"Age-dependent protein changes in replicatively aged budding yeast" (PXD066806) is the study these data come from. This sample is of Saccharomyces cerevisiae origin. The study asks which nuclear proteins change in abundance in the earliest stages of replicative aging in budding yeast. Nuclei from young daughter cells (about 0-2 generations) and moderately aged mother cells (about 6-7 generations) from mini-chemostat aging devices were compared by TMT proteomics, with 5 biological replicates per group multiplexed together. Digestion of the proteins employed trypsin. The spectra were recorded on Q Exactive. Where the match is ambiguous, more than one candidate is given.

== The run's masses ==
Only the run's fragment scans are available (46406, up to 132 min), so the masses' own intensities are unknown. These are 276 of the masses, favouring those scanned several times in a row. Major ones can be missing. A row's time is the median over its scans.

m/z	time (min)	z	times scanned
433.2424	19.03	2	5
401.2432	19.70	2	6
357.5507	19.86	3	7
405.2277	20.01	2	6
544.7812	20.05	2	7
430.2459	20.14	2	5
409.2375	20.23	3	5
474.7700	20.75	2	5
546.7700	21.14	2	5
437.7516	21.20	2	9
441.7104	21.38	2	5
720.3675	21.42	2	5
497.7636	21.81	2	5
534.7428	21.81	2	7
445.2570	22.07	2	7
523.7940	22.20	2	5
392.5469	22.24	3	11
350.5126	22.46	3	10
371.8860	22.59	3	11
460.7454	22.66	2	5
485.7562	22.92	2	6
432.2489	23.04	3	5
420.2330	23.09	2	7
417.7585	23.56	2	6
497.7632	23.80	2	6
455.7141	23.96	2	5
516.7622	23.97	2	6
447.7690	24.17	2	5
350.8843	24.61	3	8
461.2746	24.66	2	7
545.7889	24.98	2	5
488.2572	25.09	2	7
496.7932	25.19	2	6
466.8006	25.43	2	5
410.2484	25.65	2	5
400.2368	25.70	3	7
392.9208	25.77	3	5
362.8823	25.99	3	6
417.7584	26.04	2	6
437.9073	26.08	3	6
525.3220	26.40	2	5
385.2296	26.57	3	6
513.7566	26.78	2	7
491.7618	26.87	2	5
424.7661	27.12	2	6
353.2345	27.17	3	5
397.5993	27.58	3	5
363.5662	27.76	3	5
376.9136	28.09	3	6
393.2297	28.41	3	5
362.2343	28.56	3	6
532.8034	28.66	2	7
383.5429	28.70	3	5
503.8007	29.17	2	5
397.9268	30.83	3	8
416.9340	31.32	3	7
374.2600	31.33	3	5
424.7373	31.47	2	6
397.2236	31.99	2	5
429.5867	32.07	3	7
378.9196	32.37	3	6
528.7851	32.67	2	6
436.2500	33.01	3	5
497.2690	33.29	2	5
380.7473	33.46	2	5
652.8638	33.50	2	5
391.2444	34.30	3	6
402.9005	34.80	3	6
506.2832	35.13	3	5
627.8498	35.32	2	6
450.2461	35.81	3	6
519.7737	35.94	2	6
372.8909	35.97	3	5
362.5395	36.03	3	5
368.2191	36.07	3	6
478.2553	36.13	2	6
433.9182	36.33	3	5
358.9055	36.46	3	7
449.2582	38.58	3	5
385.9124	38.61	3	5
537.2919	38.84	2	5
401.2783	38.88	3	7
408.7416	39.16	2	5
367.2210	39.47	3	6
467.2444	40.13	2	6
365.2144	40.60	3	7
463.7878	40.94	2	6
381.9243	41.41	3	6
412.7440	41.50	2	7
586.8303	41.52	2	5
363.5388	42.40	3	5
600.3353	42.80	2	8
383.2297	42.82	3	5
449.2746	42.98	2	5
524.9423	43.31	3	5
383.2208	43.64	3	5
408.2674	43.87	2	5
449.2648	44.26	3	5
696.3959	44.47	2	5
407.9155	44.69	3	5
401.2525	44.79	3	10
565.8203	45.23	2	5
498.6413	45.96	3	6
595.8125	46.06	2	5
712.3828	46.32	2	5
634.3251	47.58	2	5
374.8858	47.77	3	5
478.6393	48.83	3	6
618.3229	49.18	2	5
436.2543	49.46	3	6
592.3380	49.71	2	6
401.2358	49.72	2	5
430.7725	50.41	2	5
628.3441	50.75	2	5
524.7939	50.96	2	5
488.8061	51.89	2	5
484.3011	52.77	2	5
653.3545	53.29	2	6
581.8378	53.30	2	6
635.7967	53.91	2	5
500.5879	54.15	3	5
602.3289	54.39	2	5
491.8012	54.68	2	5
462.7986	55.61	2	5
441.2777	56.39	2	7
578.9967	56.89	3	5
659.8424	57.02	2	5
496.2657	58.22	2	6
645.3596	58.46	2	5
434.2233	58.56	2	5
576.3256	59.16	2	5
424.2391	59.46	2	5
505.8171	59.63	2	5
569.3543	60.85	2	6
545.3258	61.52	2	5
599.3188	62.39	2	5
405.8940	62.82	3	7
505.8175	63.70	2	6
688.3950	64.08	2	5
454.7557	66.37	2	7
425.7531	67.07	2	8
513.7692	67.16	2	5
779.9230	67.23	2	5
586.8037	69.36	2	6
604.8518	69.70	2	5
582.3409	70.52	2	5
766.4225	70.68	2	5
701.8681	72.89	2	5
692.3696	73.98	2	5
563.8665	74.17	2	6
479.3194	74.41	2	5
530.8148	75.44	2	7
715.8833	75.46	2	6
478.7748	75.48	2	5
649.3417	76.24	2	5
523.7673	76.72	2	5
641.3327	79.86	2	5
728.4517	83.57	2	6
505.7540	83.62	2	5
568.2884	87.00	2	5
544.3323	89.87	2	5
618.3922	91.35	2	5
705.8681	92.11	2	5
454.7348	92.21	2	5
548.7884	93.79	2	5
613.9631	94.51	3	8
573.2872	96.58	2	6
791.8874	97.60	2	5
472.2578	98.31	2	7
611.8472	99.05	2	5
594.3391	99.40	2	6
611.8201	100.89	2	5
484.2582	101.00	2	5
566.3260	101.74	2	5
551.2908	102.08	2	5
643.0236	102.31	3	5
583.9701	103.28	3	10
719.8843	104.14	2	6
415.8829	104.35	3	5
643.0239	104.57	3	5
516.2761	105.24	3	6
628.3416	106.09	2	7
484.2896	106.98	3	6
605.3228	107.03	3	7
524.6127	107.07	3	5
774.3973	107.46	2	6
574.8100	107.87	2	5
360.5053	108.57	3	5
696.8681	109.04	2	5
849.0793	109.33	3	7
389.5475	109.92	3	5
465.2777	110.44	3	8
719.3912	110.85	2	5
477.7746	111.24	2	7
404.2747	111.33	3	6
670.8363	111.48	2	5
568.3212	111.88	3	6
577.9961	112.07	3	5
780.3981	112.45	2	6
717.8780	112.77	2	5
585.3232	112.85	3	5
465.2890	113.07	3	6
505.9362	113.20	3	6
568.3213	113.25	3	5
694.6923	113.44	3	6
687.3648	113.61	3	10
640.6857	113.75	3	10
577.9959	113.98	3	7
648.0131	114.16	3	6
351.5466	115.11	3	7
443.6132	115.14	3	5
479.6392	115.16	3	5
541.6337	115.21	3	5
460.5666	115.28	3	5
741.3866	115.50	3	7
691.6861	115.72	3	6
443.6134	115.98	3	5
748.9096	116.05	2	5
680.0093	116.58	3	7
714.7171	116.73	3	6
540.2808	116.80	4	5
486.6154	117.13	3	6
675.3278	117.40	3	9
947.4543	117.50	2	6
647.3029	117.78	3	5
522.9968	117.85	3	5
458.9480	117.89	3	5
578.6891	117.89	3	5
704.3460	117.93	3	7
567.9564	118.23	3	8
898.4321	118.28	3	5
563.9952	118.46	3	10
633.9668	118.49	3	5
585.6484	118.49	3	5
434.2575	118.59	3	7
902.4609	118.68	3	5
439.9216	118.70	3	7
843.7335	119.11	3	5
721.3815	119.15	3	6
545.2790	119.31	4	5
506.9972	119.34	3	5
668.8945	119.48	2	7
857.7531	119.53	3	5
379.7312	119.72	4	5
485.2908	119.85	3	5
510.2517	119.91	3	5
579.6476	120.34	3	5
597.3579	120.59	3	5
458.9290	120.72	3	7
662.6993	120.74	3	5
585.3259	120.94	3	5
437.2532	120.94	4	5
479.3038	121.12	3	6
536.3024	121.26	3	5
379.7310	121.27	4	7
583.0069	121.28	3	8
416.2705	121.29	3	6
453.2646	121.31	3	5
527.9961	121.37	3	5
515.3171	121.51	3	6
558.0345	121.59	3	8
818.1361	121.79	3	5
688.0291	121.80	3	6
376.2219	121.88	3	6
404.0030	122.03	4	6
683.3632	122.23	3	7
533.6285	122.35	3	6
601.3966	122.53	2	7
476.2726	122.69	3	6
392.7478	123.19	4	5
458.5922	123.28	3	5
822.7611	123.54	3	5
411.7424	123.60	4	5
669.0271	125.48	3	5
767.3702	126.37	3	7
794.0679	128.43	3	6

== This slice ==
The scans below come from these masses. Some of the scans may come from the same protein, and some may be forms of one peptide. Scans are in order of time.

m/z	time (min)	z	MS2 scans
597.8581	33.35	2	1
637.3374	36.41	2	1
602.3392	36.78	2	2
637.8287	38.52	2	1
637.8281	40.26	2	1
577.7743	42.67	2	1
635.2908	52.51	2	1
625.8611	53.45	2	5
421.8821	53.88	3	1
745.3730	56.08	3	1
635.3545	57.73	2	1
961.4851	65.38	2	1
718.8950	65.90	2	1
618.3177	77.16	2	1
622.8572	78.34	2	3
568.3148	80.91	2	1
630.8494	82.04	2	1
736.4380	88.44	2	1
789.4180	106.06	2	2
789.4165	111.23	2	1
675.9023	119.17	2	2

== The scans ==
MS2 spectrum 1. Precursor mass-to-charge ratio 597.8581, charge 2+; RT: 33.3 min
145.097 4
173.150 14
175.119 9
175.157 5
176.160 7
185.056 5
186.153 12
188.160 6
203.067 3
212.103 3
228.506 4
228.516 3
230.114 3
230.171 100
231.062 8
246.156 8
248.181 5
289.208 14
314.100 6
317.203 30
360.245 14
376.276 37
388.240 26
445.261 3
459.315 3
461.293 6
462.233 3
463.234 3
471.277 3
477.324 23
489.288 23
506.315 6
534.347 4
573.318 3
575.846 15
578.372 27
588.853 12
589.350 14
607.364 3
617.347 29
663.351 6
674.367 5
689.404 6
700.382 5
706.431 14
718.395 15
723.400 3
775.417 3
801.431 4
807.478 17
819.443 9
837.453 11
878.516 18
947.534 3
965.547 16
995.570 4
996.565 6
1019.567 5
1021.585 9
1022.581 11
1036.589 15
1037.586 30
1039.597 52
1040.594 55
Proposed sequence: (+229.16)-SATQTTK(+229.16)
Posterior probability: 99%
Source protein: ATP-dependent RNA helicase HAS1 (HAS1, Q03532)
Peak assignments: internal-TQ-H2O 212.103 | internal-TQ 230.114 | tag ion 230.171 | a1 289.208 | b1 317.203 | a2 360.245 | y1 376.276 | b2 388.240 | y2-H2O 459.315 | a3 461.293 | b3-H2O 471.277 | y2 477.324 | b3 489.288 | y3 578.372 | parent-H2O^2 588.853 | parent-NH3^2 589.350 | b4 617.347 | y4-NH3 689.404 | b5-H2O 700.382 | y4 706.431 | b5 718.395 | b6-H2O 801.431 | y5 807.478 | b6 819.443 | y6 878.516

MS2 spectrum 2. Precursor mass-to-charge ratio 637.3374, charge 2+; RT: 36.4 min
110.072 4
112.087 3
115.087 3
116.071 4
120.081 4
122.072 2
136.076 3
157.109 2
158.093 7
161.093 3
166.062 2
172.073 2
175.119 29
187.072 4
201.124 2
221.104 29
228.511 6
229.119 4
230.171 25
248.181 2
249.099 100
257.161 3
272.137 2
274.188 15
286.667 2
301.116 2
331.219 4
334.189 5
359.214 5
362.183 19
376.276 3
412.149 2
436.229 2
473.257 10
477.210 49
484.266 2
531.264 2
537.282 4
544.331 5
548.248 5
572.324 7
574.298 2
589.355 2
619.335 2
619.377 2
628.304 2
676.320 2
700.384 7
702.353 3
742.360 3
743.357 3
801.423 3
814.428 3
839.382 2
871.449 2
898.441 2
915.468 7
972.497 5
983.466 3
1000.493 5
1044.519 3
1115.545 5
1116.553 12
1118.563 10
Proposed sequence: (+229.16)-ENVQNGEVR
Posterior probability: 99%
Source protein: Inosine-5'-monophosphate dehydrogenase 4 (IMD4, P50094)
Peak assignments: imm. R-NH3 112.087 | y1-H2O 157.109 | y1-NH3 158.093 | y1 175.119 | tag ion 230.171 | y2-NH3 257.161 | y2 274.188 | internal-NGE 301.116 | a1 331.219 | b1 359.214 | b2 473.257 | a3 544.331 | b3 572.324 | y5 574.298 | b4 700.384 | y6 702.353 | y7 801.423 | b5 814.428 | b6 871.449 | y8-NH3 898.441 | y8 915.468 | a7 972.497 | b7-NH3 983.466 | b7 1000.493

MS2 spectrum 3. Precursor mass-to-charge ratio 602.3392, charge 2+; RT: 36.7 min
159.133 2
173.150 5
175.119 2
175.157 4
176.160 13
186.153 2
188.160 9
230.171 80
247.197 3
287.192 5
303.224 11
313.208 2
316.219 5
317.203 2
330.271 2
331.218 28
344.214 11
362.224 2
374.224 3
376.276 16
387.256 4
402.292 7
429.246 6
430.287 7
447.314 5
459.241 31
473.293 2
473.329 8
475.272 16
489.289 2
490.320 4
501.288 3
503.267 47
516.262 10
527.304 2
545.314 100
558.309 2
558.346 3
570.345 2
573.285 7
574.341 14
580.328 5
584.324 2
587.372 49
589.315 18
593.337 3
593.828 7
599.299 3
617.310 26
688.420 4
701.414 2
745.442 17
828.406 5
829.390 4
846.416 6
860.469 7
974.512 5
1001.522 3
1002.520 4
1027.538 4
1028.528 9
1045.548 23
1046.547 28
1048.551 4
Proposed sequence: (+229.16)-NDGTPNK(+229.16)
Posterior probability: 99%
Source protein: Glutamine synthetase (GLN1, P32288)
Peak assignments: tag ion 230.171 | a1 316.219 | b1 344.214 | y1 376.276 | b2 459.241 | y2-NH3 473.293 | y2 490.320 | b3 516.262 | y3-NH3 570.345 | y3 587.372 | a4 589.315 | parent-H2O^2 593.337 | parent-NH3^2 593.828 | b4-H2O 599.299 | b4 617.310 | y4 688.420 | y5 745.442 | b6 828.406 | y6 860.469

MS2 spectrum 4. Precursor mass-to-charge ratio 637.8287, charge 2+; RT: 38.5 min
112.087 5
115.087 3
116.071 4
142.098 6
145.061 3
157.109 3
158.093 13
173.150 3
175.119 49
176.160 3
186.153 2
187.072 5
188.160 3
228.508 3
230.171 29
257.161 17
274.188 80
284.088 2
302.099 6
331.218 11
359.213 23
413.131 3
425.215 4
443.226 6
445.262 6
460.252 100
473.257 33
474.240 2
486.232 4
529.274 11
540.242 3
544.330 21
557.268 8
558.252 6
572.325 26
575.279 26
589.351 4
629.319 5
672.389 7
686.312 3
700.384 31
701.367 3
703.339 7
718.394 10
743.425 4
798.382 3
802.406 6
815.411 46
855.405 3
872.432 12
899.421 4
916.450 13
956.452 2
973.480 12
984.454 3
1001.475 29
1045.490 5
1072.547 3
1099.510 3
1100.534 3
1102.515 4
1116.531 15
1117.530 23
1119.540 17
Against scan 2, the neutral mass is about 0.98 Da heavier. Recurring here: scan 2's b1, b2, b3, b4, y1 and y2. Shifted by that mass: that scan's b5 to 815.411, b6 to 872.432, b7 to 1001.475, y5 to 575.279, y6 to 703.339.
Proposed sequence: (+229.16)-ENVQN(+0.98)GEVR
Posterior probability: 99%
Source protein: Inosine-5'-monophosphate dehydrogenase 4 (IMD4, P50094)
Peak assignments: imm. R-NH3 112.087 | y1-H2O 157.109 | y1-NH3 158.093 | y1 175.119 | internal-GE 187.072 | tag ion 230.171 | y2-NH3 257.161 | y2 274.188 | internal-N(+0.98)GE-H2O 284.088 | internal-N(+0.98)GE 302.099 | a1 331.218 | b1 359.213 | y4-NH3 443.226 | a2 445.262 | y4 460.252 | b2 473.257 | a3 544.330 | y5-H2O 557.268 | y5-NH3 558.252 | b3 572.325 | y5 575.279 | parent-NH3^2 629.319 | a4 672.389 | y6-NH3 686.312 | b4 700.384 | y6 703.339 | b5-NH3 798.382 | y7 802.406 | b5 815.411 | b6-NH3 855.405 | b6 872.432 | y8-NH3 899.421 | y8 916.450 | a7 973.480 | b7-NH3 984.454 | b7 1001.475

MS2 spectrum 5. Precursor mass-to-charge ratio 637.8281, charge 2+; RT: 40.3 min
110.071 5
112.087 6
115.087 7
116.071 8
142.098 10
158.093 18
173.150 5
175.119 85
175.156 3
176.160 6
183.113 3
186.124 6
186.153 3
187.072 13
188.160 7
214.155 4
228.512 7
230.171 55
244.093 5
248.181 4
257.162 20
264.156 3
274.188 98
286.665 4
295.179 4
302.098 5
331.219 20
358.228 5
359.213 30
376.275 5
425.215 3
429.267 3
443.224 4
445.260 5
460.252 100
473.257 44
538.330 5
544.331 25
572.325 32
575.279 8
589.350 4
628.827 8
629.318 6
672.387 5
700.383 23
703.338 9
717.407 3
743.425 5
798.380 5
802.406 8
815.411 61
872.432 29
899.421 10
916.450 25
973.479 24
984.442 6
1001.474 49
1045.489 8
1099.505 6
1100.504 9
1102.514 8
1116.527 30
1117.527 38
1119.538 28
Same precursor as scan 4, but 2 min later. Shared peaks include scan 4's b7, y1, y2, y4, y5, y6, y7 and y8.
Proposed sequence: (+229.16)-ENVQN(+0.98)GEVR
Posterior probability: 99%
Source protein: Inosine-5'-monophosphate dehydrogenase 4 (IMD4, P50094)
Peak assignments: imm. R-NH3 112.087 | y1-NH3 158.093 | y1 175.119 | internal-GE 187.072 | tag ion 230.171 | internal-QN(+0.98) 244.093 | y2-NH3 257.162 | y2 274.188 | internal-N(+0.98)GE 302.098 | a1 331.219 | b1 359.213 | y4-NH3 443.224 | a2 445.260 | y4 460.252 | b2 473.257 | a3 544.331 | b3 572.325 | y5 575.279 | parent-H2O^2 628.827 | parent-NH3^2 629.318 | a4 672.387 | b4 700.383 | y6 703.338 | b5-NH3 798.380 | y7 802.406 | b5 815.411 | b6 872.432 | y8-NH3 899.421 | y8 916.450 | a7 973.479 | b7-NH3 984.442 | b7 1001.474

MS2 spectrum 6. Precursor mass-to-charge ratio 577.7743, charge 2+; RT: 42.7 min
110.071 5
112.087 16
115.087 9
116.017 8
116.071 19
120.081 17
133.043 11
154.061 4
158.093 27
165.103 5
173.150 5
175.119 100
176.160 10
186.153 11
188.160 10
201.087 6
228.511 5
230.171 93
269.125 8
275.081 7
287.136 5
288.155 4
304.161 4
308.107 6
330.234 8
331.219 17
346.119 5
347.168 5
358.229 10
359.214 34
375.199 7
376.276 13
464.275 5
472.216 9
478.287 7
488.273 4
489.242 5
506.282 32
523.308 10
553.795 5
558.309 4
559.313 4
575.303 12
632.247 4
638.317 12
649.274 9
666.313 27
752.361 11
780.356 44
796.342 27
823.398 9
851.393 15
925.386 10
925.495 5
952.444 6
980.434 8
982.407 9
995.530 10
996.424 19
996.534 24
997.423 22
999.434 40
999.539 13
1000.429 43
Proposed sequence: (+229.16)-EFC(+57.02)NAER
Posterior probability: 99%
Source protein: ATP-dependent RNA helicase HAS1 (HAS1, Q03532)
Peak assignments: imm. R-NH3 112.087 | imm. F 120.081 | imm. C(cam) 133.043 | y1-NH3 158.093 | y1 175.119 | internal-AE 201.087 | tag ion 230.171 | internal-C(+57.02)N 275.081 | y2-NH3 287.136 | y2 304.161 | internal-FC(+57.02) 308.107 | a1 331.219 | internal-C(+57.02)NA 346.119 | b1 359.214 | y3 375.199 | y4-NH3 472.216 | a2 478.287 | b2-H2O 488.273 | y4 489.242 | b2 506.282 | y5-NH3 632.247 | a3 638.317 | y5 649.274 | b3 666.313 | a4 752.361 | b4 780.356 | y6 796.342 | a5 823.398 | b5 851.393 | a6 952.444 | b6 980.434

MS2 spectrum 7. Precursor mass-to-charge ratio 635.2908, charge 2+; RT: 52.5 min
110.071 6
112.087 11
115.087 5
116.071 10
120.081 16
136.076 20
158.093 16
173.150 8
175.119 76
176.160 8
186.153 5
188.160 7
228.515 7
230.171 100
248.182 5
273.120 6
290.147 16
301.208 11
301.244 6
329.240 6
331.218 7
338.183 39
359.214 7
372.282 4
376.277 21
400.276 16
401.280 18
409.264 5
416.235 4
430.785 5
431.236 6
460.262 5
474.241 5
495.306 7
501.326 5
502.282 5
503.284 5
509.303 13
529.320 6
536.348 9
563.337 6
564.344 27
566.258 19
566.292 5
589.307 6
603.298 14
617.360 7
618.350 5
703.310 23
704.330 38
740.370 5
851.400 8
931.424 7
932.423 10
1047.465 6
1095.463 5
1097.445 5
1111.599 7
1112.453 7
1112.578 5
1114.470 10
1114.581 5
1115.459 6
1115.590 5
Proposed sequence: (+229.16)-TEEDFEDR
Posterior probability: 99%
Source protein: Cardiolipin synthase (CMP-forming) (CRD1, Q07560)
Peak assignments: imm. R-NH3 112.087 | imm. F 120.081 | y1-NH3 158.093 | y1 175.119 | tag ion 230.171 | y2-NH3 273.120 | y2 290.147 | b1 331.218 | b2 460.262 | y4 566.258 | b3 589.307 | b4 704.330 | b5 851.400 | b7 1095.463

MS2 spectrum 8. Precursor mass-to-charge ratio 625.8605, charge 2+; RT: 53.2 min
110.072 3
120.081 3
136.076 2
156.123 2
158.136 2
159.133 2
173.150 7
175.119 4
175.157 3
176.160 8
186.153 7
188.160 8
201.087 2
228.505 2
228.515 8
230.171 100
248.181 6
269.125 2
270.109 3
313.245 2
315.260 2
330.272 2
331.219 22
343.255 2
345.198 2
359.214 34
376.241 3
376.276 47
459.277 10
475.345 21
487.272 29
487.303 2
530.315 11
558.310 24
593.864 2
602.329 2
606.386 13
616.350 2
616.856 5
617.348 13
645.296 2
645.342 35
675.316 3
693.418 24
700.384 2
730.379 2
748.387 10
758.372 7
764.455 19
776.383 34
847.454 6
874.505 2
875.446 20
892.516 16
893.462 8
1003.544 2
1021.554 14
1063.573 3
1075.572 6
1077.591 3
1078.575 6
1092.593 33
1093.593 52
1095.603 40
Proposed sequence: (+229.16)-EQASMVK(+229.16)
Posterior probability: 99%
Source protein: Inosine-5'-monophosphate dehydrogenase 4 (IMD4, P50094)
Peak assignments: tag ion 230.171 | a1 331.219 | b1 359.214 | y1 376.276 | a2 459.277 | y2 475.345 | b2 487.272 | a3 530.315 | b3 558.310 | y3 606.386 | parent-H2O^2 616.856 | parent-NH3^2 617.348 | b4 645.342 | y4 693.418 | a5 748.387 | b5-H2O 758.372 | y5 764.455 | b5 776.383 | a6 847.454 | y6-H2O 874.505 | b6 875.446 | y6 892.516

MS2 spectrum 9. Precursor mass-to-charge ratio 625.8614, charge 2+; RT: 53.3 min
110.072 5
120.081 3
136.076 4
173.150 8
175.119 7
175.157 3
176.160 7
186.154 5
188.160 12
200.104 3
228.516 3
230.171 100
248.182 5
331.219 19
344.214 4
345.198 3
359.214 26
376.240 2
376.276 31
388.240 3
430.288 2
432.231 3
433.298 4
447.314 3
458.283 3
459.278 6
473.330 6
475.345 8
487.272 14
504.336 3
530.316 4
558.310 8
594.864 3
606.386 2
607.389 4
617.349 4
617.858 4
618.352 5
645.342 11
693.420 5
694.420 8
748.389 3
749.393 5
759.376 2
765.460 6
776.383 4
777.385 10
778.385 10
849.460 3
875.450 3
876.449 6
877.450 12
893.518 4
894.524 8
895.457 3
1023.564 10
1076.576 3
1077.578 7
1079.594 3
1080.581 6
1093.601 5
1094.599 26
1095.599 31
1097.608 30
The same precursor as scan 8 and at about the same time. The peaks in common include scan 8's b3, b4, b5, b6, y1, y2, y3 and y4.
Proposed sequence: (+229.16)-EQASMVK(+229.16)
Posterior probability: 98%
Source protein: Inosine-5'-monophosphate dehydrogenase 4 (IMD4, P50094)
Peak assignments: tag ion 230.171 | a1 331.219 | b1 359.214 | y1 376.276 | a2 459.278 | y2 475.345 | b2 487.272 | a3 530.316 | b3 558.310 | y3 606.386 | parent-NH3^2 617.349 | b4 645.342 | y4 693.420 | a5 748.389 | b5 776.383 | b6 875.450

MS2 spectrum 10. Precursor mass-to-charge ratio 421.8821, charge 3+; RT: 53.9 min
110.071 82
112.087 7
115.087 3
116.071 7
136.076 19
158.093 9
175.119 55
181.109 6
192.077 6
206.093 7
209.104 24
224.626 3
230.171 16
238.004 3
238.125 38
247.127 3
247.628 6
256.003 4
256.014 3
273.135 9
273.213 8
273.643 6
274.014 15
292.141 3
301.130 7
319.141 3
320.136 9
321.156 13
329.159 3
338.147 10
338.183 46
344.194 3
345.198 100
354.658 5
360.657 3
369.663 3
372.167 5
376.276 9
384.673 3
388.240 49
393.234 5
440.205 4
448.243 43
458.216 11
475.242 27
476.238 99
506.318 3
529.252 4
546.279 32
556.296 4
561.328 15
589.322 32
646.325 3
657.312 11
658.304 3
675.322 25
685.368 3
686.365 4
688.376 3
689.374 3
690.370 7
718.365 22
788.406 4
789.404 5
Proposed sequence: (+229.16)-DMIEAHYR
Posterior probability: 99%
Source protein: Glutamine synthetase (GLN1, P32288)
Peak assignments: imm. H 110.071 | imm. R-NH3 112.087 | imm. Y 136.076 | y1-NH3 158.093 | y1 175.119 | internal-AH-CO 181.109 | internal-AH 209.104 | tag ion 230.171 | y3^2 238.125 | internal-HY-CO 273.135 | y4^2 273.643 | internal-HY 301.130 | internal-EAH-H2O 320.136 | y2-NH3 321.156 | y5-H2O^2 329.159 | internal-EAH 338.147 | y2 338.183 | b1 345.198 | internal-AHY 372.167 | a2 448.243 | y3-NH3 458.216 | y3 475.242 | b2 476.238 | y4-NH3 529.252 | y4 546.279 | a3 561.328 | b3 589.322 | y5-H2O 657.312 | y5 675.322 | a4 690.370 | b4 718.365 | y6 788.406 | b5 789.404

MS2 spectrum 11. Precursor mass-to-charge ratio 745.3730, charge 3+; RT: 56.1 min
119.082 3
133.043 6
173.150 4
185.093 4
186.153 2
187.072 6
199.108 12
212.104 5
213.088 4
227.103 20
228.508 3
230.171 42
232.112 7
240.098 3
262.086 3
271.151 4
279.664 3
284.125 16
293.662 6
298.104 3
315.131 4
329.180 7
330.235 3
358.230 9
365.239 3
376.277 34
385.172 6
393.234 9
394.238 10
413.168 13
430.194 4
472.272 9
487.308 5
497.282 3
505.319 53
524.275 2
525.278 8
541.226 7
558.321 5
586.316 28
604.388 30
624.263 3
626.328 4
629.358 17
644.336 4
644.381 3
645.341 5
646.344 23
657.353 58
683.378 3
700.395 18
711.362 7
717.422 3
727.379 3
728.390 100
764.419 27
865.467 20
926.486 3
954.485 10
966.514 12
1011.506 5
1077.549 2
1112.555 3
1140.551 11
Proposed sequence: (+229.16)-QNNAAPEGEQTTC(+57.02)VEK(+229.16)
Posterior probability: 99%
Source protein: ATP-dependent RNA helicase HAS1 (HAS1, Q03532)
Peak assignments: imm. C(cam) 133.043 | internal-EG 187.072 | internal-PE-CO 199.108 | internal-PE 227.103 | tag ion 230.171 | internal-TC(+57.02) 262.086 | internal-PEG 284.125 | internal-GEQ 315.131 | a1 330.235 | b1 358.230 | y1 376.277 | internal-PEGE 413.168 | b2 472.272 | y2-H2O 487.308 | y2 505.319 | internal-PEGEQ 541.226 | a3 558.321 | b3 586.316 | y3 604.388 | a4 629.358 | b4 657.353 | a5 700.395 | b5-NH3 711.362 | b5 728.390 | y4 764.419 | y5 865.467 | a7 926.486 | b7 954.485 | y6 966.514 | b8 1011.506 | y7-NH3 1077.549 | a9 1112.555 | b9 1140.551

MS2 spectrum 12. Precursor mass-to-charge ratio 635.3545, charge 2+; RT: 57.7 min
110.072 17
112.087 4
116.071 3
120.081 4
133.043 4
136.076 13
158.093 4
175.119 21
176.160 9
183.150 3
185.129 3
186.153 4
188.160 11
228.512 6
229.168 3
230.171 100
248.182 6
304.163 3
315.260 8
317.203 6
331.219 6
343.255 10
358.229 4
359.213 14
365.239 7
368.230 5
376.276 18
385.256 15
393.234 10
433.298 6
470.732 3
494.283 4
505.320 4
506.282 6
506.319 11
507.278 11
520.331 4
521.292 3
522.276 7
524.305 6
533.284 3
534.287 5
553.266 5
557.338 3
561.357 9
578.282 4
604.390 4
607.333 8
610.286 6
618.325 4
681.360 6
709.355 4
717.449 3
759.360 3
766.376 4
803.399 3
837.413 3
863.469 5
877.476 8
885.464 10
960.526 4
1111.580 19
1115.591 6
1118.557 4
Proposed sequence: (+229.16)-YC(+57.02)GVGAGK(+229.16)
Posterior probability: 99%
Source protein: Glutamine synthetase (GLN1, P32288)
Peak assignments: imm. C(cam) 133.043 | imm. Y 136.076 | tag ion 230.171 | a1 365.239 | y1 376.276 | b1 393.234 | y2 433.298 | b2 553.266 | y4 561.357 | b3 610.286 | a4 681.360 | b4 709.355 | y6 717.449 | b5 766.376 | b6 837.413 | y7 877.476

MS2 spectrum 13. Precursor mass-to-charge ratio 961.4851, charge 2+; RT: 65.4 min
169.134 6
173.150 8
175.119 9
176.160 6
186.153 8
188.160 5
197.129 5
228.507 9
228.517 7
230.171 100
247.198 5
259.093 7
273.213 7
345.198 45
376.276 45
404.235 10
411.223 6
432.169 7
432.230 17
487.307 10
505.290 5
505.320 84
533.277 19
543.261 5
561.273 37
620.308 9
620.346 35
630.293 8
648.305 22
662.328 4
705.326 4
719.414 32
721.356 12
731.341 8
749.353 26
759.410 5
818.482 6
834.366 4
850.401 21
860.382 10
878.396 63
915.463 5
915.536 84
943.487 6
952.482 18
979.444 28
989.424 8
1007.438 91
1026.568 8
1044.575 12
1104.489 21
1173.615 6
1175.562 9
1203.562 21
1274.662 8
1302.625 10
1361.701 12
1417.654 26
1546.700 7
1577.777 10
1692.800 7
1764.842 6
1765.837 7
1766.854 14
Proposed sequence: (+229.16)-DSESTEEPVVDEK(+229.16)
Posterior probability: 99%
Source protein: ATP-dependent RNA helicase HAS1 (HAS1, Q03532)
Peak assignments: internal-PV-CO 169.134 | internal-PV 197.129 | tag ion 230.171 | internal-EE 259.093 | b1 345.198 | y1 376.276 | a2 404.235 | internal-PVVD 411.223 | b2 432.230 | y2-H2O 487.307 | y2 505.320 | a3 533.277 | b3-H2O 543.261 | b3 561.273 | a4 620.308 | y3 620.346 | b4-H2O 630.293 | b4 648.305 | y4 719.414 | a5 721.356 | b5-H2O 731.341 | b5 749.353 | y5 818.482 | a6 850.401 | b6-H2O 860.382 | b6 878.396 | y6 915.536 | parent-H2O^2 952.482 | a7 979.444 | b7-H2O 989.424 | b7 1007.438 | y7-H2O 1026.568 | y7 1044.575 | b8 1104.489 | y8 1173.615 | a9 1175.562 | b9 1203.562 | y9 1274.662 | b10 1302.625 | y10 1361.701 | b11 1417.654 | b12 1546.700 | y12 1577.777

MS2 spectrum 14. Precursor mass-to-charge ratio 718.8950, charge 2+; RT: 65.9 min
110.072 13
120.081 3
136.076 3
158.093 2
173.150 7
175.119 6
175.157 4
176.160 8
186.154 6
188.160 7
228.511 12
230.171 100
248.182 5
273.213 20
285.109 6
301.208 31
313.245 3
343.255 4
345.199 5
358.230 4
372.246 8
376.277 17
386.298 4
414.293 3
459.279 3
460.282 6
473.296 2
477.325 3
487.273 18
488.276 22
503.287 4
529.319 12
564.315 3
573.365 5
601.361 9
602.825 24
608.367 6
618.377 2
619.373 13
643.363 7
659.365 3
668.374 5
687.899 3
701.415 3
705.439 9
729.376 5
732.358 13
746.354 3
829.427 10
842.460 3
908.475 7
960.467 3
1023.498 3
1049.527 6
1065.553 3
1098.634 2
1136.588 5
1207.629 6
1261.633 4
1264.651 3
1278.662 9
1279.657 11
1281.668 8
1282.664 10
Proposed sequence: (+229.16)-AIDNADMTK(+229.16)
Posterior probability: 99%
Source protein: Glutamine synthetase (GLN1, P32288)
Peak assignments: tag ion 230.171 | a1 273.213 | b1 301.208 | y1 376.277 | a2 386.298 | b2 414.293 | y2 477.325 | b3 529.319 | y3 608.367 | b4 643.363 | b6 829.427 | y6 908.475 | b7 960.467 | y7 1023.498 | y8 1136.588

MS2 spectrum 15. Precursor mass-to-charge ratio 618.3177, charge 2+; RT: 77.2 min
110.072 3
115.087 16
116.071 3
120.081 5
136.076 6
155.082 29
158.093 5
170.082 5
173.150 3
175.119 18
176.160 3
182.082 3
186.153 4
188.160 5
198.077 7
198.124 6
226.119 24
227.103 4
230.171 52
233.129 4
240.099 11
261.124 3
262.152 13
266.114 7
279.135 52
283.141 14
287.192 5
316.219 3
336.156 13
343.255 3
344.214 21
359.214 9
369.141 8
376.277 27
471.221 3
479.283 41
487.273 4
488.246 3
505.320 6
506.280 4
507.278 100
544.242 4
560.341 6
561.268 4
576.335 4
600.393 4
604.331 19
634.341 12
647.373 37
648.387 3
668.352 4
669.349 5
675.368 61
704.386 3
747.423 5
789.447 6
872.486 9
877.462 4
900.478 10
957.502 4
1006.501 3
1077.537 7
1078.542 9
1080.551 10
Proposed sequence: (+229.16)-GGYPAPQGPY
Posterior probability: 99%
Source protein: Glutamine synthetase (GLN1, P32288)
Peak assignments: imm. Y 136.076 | internal-GP 155.082 | y1 182.082 | internal-PQ-CO 198.124 | internal-PQ 226.119 | tag ion 230.171 | y2-H2O 261.124 | y2 279.135 | internal-PQG 283.141 | b1 287.192 | a2 316.219 | y3 336.156 | b2 344.214 | a3 479.283 | b3 507.278 | y5-NH3 544.242 | y5 561.268 | a4 576.335 | b4 604.331 | a5 647.373 | b5 675.368 | a7 872.486 | b7 900.478 | b8 957.502

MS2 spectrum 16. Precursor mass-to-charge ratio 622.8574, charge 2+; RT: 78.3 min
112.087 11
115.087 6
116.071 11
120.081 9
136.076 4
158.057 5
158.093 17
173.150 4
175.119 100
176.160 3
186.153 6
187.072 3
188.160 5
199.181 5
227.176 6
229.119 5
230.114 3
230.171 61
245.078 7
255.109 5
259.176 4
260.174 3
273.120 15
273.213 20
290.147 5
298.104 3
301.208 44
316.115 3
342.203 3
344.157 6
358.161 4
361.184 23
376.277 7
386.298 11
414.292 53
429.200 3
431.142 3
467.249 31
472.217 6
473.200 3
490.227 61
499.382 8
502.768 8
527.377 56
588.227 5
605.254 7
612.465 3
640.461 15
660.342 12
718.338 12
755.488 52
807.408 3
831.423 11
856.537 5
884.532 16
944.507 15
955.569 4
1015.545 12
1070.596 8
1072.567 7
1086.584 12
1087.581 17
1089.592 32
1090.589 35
Proposed sequence: (+229.16)-ALIIDEADR
Posterior probability: 99%
Source protein: ATP-dependent RNA helicase HAS1 (HAS1, Q03532)
Peak assignments: imm. R-NH3 112.087 | y1-NH3 158.093 | y1 175.119 | internal-AD 187.072 | internal-LI-CO 199.181 | internal-LI 227.176 | internal-ID 229.119 | tag ion 230.171 | internal-DE 245.078 | y2-NH3 273.120 | a1 273.213 | y2 290.147 | internal-DEA-H2O 298.104 | b1 301.208 | internal-DEA 316.115 | internal-IID 342.203 | y3-NH3 344.157 | internal-IDE 358.161 | y3 361.184 | a2 386.298 | b2 414.292 | internal-IDEA 429.200 | internal-DEAD 431.142 | y4-H2O 472.217 | y4-NH3 473.200 | y4 490.227 | a3 499.382 | b3 527.377 | y5-NH3 588.227 | y5 605.254 | a4 612.465 | b4 640.461 | y6 718.338 | b5 755.488 | y7 831.423 | a6 856.537 | b6 884.532 | y8 944.507 | b7 955.569 | b8 1070.596

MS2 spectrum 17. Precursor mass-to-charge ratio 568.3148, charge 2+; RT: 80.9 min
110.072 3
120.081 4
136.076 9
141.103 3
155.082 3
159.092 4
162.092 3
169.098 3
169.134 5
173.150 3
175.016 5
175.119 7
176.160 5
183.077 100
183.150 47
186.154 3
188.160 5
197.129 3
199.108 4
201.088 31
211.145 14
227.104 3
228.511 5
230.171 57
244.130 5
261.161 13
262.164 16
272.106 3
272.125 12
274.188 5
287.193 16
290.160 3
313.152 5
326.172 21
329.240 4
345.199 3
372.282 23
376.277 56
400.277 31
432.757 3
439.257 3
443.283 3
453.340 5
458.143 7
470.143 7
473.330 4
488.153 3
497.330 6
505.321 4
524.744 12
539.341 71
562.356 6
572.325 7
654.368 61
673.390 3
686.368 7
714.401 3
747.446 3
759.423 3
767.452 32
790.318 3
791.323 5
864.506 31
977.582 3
Proposed sequence: (+42.01)-SAAPLDYK(+229.16)
Posterior probability: 99%
Source protein: Inosine-5'-monophosphate dehydrogenase 4 (IMD4, P50094)
Peak assignments: imm. Y 136.076 | internal-AP-CO 141.103 | internal-AP 169.098 | b2-H2O 183.077 | internal-PL-CO 183.150 | b2 201.088 | internal-PL 211.145 | tag ion 230.171 | a3 244.130 | b3 272.125 | internal-PLD 326.172 | y1 376.277 | y5^2 432.757 | y2 539.341 | y3 654.368 | y4 767.452 | y5 864.506

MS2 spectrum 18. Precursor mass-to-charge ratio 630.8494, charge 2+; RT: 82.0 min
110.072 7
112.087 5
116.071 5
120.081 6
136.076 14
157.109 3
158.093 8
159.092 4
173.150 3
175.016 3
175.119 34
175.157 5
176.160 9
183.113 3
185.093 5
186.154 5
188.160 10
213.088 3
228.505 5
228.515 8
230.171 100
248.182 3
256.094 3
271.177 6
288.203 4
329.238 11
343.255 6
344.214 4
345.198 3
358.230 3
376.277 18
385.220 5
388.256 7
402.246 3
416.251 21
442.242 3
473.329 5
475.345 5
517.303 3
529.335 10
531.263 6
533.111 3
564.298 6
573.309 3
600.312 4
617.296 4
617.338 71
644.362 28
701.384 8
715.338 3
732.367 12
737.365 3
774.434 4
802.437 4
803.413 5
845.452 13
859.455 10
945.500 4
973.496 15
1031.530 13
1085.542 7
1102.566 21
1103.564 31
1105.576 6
Proposed sequence: (+229.16)-WIDGTGNLR
Posterior probability: 99%
Source protein: Glutamine synthetase (GLN1, P32288)
Peak assignments: imm. R-NH3 112.087 | y1-H2O 157.109 | y1-NH3 158.093 | imm. W 159.092 | y1 175.119 | tag ion 230.171 | y2-NH3 271.177 | y2 288.203 | y3-NH3 385.220 | a1 388.256 | y3 402.246 | b1 416.251 | y4-NH3 442.242 | b2 529.335 | y6-NH3 600.312 | y6 617.338 | b3 644.362 | b4 701.384 | y7-NH3 715.338 | y7 732.367 | a5 774.434 | b5 802.437 | y8 845.452 | b6 859.455 | a7 945.500 | b7 973.496

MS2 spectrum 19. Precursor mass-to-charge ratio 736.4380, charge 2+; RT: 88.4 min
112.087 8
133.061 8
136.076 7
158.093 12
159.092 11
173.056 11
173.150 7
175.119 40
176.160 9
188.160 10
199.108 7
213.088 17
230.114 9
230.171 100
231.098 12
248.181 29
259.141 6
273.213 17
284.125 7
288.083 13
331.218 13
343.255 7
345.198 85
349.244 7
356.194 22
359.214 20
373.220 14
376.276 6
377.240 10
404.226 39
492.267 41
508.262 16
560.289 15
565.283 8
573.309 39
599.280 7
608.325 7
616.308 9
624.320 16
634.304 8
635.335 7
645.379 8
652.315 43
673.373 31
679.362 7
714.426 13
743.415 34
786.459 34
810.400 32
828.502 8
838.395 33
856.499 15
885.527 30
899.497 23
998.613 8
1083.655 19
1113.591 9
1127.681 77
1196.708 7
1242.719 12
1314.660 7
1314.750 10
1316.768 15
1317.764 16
Proposed sequence: (+229.16)-N(+0.98)GTGIIVITPTR
Posterior probability: 99%
Source protein: ATP-dependent RNA helicase HAS1 (HAS1, Q03532)
Peak assignments: imm. R-NH3 112.087 | y1-NH3 158.093 | y1 175.119 | tag ion 230.171 | y2-NH3 259.141 | b1 345.198 | y3-NH3 356.194 | y3 373.220 | b4 560.289 | a5 645.379 | b5 673.373 | b6 786.459 | b7 885.527 | b8 998.613 | y11 1127.681 | b10 1196.708

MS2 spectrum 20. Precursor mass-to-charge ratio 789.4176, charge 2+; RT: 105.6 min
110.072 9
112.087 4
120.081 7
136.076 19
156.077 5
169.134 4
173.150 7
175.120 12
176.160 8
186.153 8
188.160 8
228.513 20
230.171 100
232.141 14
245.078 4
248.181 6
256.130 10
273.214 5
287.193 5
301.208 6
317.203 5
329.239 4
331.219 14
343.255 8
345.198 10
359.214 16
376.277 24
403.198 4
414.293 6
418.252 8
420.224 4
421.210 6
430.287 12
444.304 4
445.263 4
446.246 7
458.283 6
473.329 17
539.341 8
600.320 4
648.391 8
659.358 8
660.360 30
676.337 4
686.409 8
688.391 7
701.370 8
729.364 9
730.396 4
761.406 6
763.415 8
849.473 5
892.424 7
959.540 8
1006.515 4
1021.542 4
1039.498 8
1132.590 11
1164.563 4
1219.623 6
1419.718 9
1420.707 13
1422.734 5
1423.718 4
Proposed sequence: (+229.16)-ESPGEYFYK(+229.16)
Posterior probability: 99%
Source protein: Inosine-5'-monophosphate dehydrogenase 4 (IMD4, P50094)
Peak assignments: imm. F 120.081 | imm. Y 136.076 | tag ion 230.171 | a1 331.219 | b1 359.214 | y1 376.277 | a2 418.252 | b2 446.246 | y2 539.341 | b4 600.320 | y3 686.409 | a5 701.370 | b5 729.364 | y4 849.473 | b6 892.424 | b7 1039.498 | y7 1132.590 | y8 1219.623

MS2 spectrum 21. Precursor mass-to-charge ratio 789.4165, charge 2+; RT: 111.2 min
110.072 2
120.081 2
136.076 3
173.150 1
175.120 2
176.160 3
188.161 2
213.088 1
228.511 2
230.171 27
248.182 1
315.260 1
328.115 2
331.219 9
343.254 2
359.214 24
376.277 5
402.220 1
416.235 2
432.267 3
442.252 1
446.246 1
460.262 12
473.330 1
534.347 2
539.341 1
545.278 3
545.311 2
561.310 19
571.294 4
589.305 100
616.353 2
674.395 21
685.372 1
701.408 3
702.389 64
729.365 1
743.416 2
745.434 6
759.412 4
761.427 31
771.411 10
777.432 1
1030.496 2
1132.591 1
The same precursor as scan 20, but 6 min later. The peaks in common include that scan's b1, b2, b5, y1, y2 and y7.
Proposed sequence: (+229.16)-ESPGEYFYK(+229.16)
Posterior probability: 75%
Source protein: Inosine-5'-monophosphate dehydrogenase 4 (IMD4, P50094), if the peptide is right
Peak assignments: imm. F 120.081 | imm. Y 136.076 | tag ion 230.171 | a1 331.219 | b1 359.214 | y1 376.277 | b2 446.246 | y2 539.341 | b5 729.365 | y7 1132.591

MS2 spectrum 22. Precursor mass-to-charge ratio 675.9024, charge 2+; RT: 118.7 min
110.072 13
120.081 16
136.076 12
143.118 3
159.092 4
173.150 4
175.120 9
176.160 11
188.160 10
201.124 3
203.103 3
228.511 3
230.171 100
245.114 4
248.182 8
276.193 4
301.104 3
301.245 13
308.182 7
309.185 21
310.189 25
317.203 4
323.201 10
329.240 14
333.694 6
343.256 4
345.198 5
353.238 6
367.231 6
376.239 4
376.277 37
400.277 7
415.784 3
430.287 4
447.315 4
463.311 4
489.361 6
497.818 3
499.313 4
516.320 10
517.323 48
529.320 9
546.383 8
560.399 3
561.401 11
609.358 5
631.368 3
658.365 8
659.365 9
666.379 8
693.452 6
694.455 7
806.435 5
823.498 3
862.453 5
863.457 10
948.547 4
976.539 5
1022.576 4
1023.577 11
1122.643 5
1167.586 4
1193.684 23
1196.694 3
Proposed sequence: (+229.16)-VAEEFGIK(+229.16)
Posterior probability: 99%
Source protein: Glutamine synthetase (GLN1, P32288)
Peak assignments: imm. F 120.081 | tag ion 230.171 | a1 301.245 | b1 329.240 | y1 376.277 | b2 400.277 | y2 489.361 | b3 529.320 | y3 546.383 | b4 658.365 | y4 693.452 | b6 862.453 | y7 1022.576

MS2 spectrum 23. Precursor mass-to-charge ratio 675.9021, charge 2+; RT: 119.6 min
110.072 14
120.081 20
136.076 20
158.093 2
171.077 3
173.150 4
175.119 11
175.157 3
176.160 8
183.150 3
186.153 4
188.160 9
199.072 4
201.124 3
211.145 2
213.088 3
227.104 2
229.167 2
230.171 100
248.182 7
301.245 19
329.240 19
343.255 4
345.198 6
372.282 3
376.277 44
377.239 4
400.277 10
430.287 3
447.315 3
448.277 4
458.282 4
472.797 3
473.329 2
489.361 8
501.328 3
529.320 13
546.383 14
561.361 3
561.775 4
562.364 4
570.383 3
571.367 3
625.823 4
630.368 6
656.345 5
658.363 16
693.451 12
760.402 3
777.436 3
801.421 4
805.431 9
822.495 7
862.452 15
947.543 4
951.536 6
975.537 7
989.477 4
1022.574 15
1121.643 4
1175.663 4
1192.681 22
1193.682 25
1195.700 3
The same precursor as scan 22. The peaks in common include that scan's b3, b4, b6, y1, y2, y3, y4 and y7.
Proposed sequence: (+229.16)-VAEEFGIK(+229.16)
Posterior probability: 99%
Source protein: Glutamine synthetase (GLN1, P32288)
Peak assignments: imm. F 120.081 | tag ion 230.171 | a1 301.245 | b1 329.240 | a2 372.282 | y1 376.277 | b2 400.277 | y2 489.361 | a3 501.328 | b3 529.320 | y3 546.383 | a4 630.368 | b4 658.363 | y4 693.451 | a5 777.436 | b5 805.431 | y5 822.495 | b6 862.452 | a7 947.543 | y6 951.536 | b7 975.537 | y7 1022.574

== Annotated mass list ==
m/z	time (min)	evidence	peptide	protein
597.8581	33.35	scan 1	(+229.16)-SATQTTK(+229.16)	HAS1
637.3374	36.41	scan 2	(+229.16)-ENVQNGEVR	IMD4
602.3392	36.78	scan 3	(+229.16)-NDGTPNK(+229.16)	GLN1
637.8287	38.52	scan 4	(+229.16)-ENVQN(+0.98)GEVR	IMD4
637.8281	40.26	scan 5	(+229.16)-ENVQN(+0.98)GEVR	IMD4
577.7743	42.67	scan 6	(+229.16)-EFC(+57.02)NAER	HAS1
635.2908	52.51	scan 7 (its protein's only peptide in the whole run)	(+229.16)-TEEDFEDR	CRD1 (rests on one peptide)
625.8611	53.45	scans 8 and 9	(+229.16)-EQASMVK(+229.16)	IMD4
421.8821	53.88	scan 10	(+229.16)-DMIEAHYR	GLN1
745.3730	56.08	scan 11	(+229.16)-QNNAAPEGEQTTC(+57.02)VEK(+229.16)	HAS1
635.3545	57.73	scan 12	(+229.16)-YC(+57.02)GVGAGK(+229.16)	GLN1
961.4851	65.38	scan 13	(+229.16)-DSESTEEPVVDEK(+229.16)	HAS1
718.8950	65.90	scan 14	(+229.16)-AIDNADMTK(+229.16)	GLN1
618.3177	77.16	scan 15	(+229.16)-GGYPAPQGPY	GLN1
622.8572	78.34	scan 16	(+229.16)-ALIIDEADR	HAS1
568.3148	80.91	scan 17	(+42.01)-SAAPLDYK(+229.16)	IMD4
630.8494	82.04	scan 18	(+229.16)-WIDGTGNLR	GLN1
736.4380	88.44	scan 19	(+229.16)-N(+0.98)GTGIIVITPTR	HAS1
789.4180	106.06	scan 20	(+229.16)-ESPGEYFYK(+229.16)	IMD4
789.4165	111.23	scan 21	(+229.16)-ESPGEYFYK(+229.16) (uncertain)	IMD4, if the peptide is right
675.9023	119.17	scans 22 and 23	(+229.16)-VAEEFGIK(+229.16)	GLN1

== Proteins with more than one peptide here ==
- Scans 1, 6, 11, 13, 16 and 19: 6 peptides of ATP-dependent RNA helicase HAS1 (HAS1, Q03532). These scans cover residues 11-23, 28-43, 113-124, 192-200, 228-234 and 334-340 of its 505 residues.
- Scans 2, 4, 5, 8, 9, 17 and 20: 4 peptides of Inosine-5'-monophosphate dehydrogenase 4 (IMD4, P50094). These scans cover residues 2-9, 107-113, 400-408 and 490-498 of its 524 residues. Scan 21 may belong here too.
- Scans 3, 10, 12, 14, 15, 18, 22 and 23: 7 peptides of Glutamine synthetase (GLN1, P32288). These scans cover residues 30-38, 101-107, 149-166, 171-178, 225-232 and 355-363 of its 370 residues.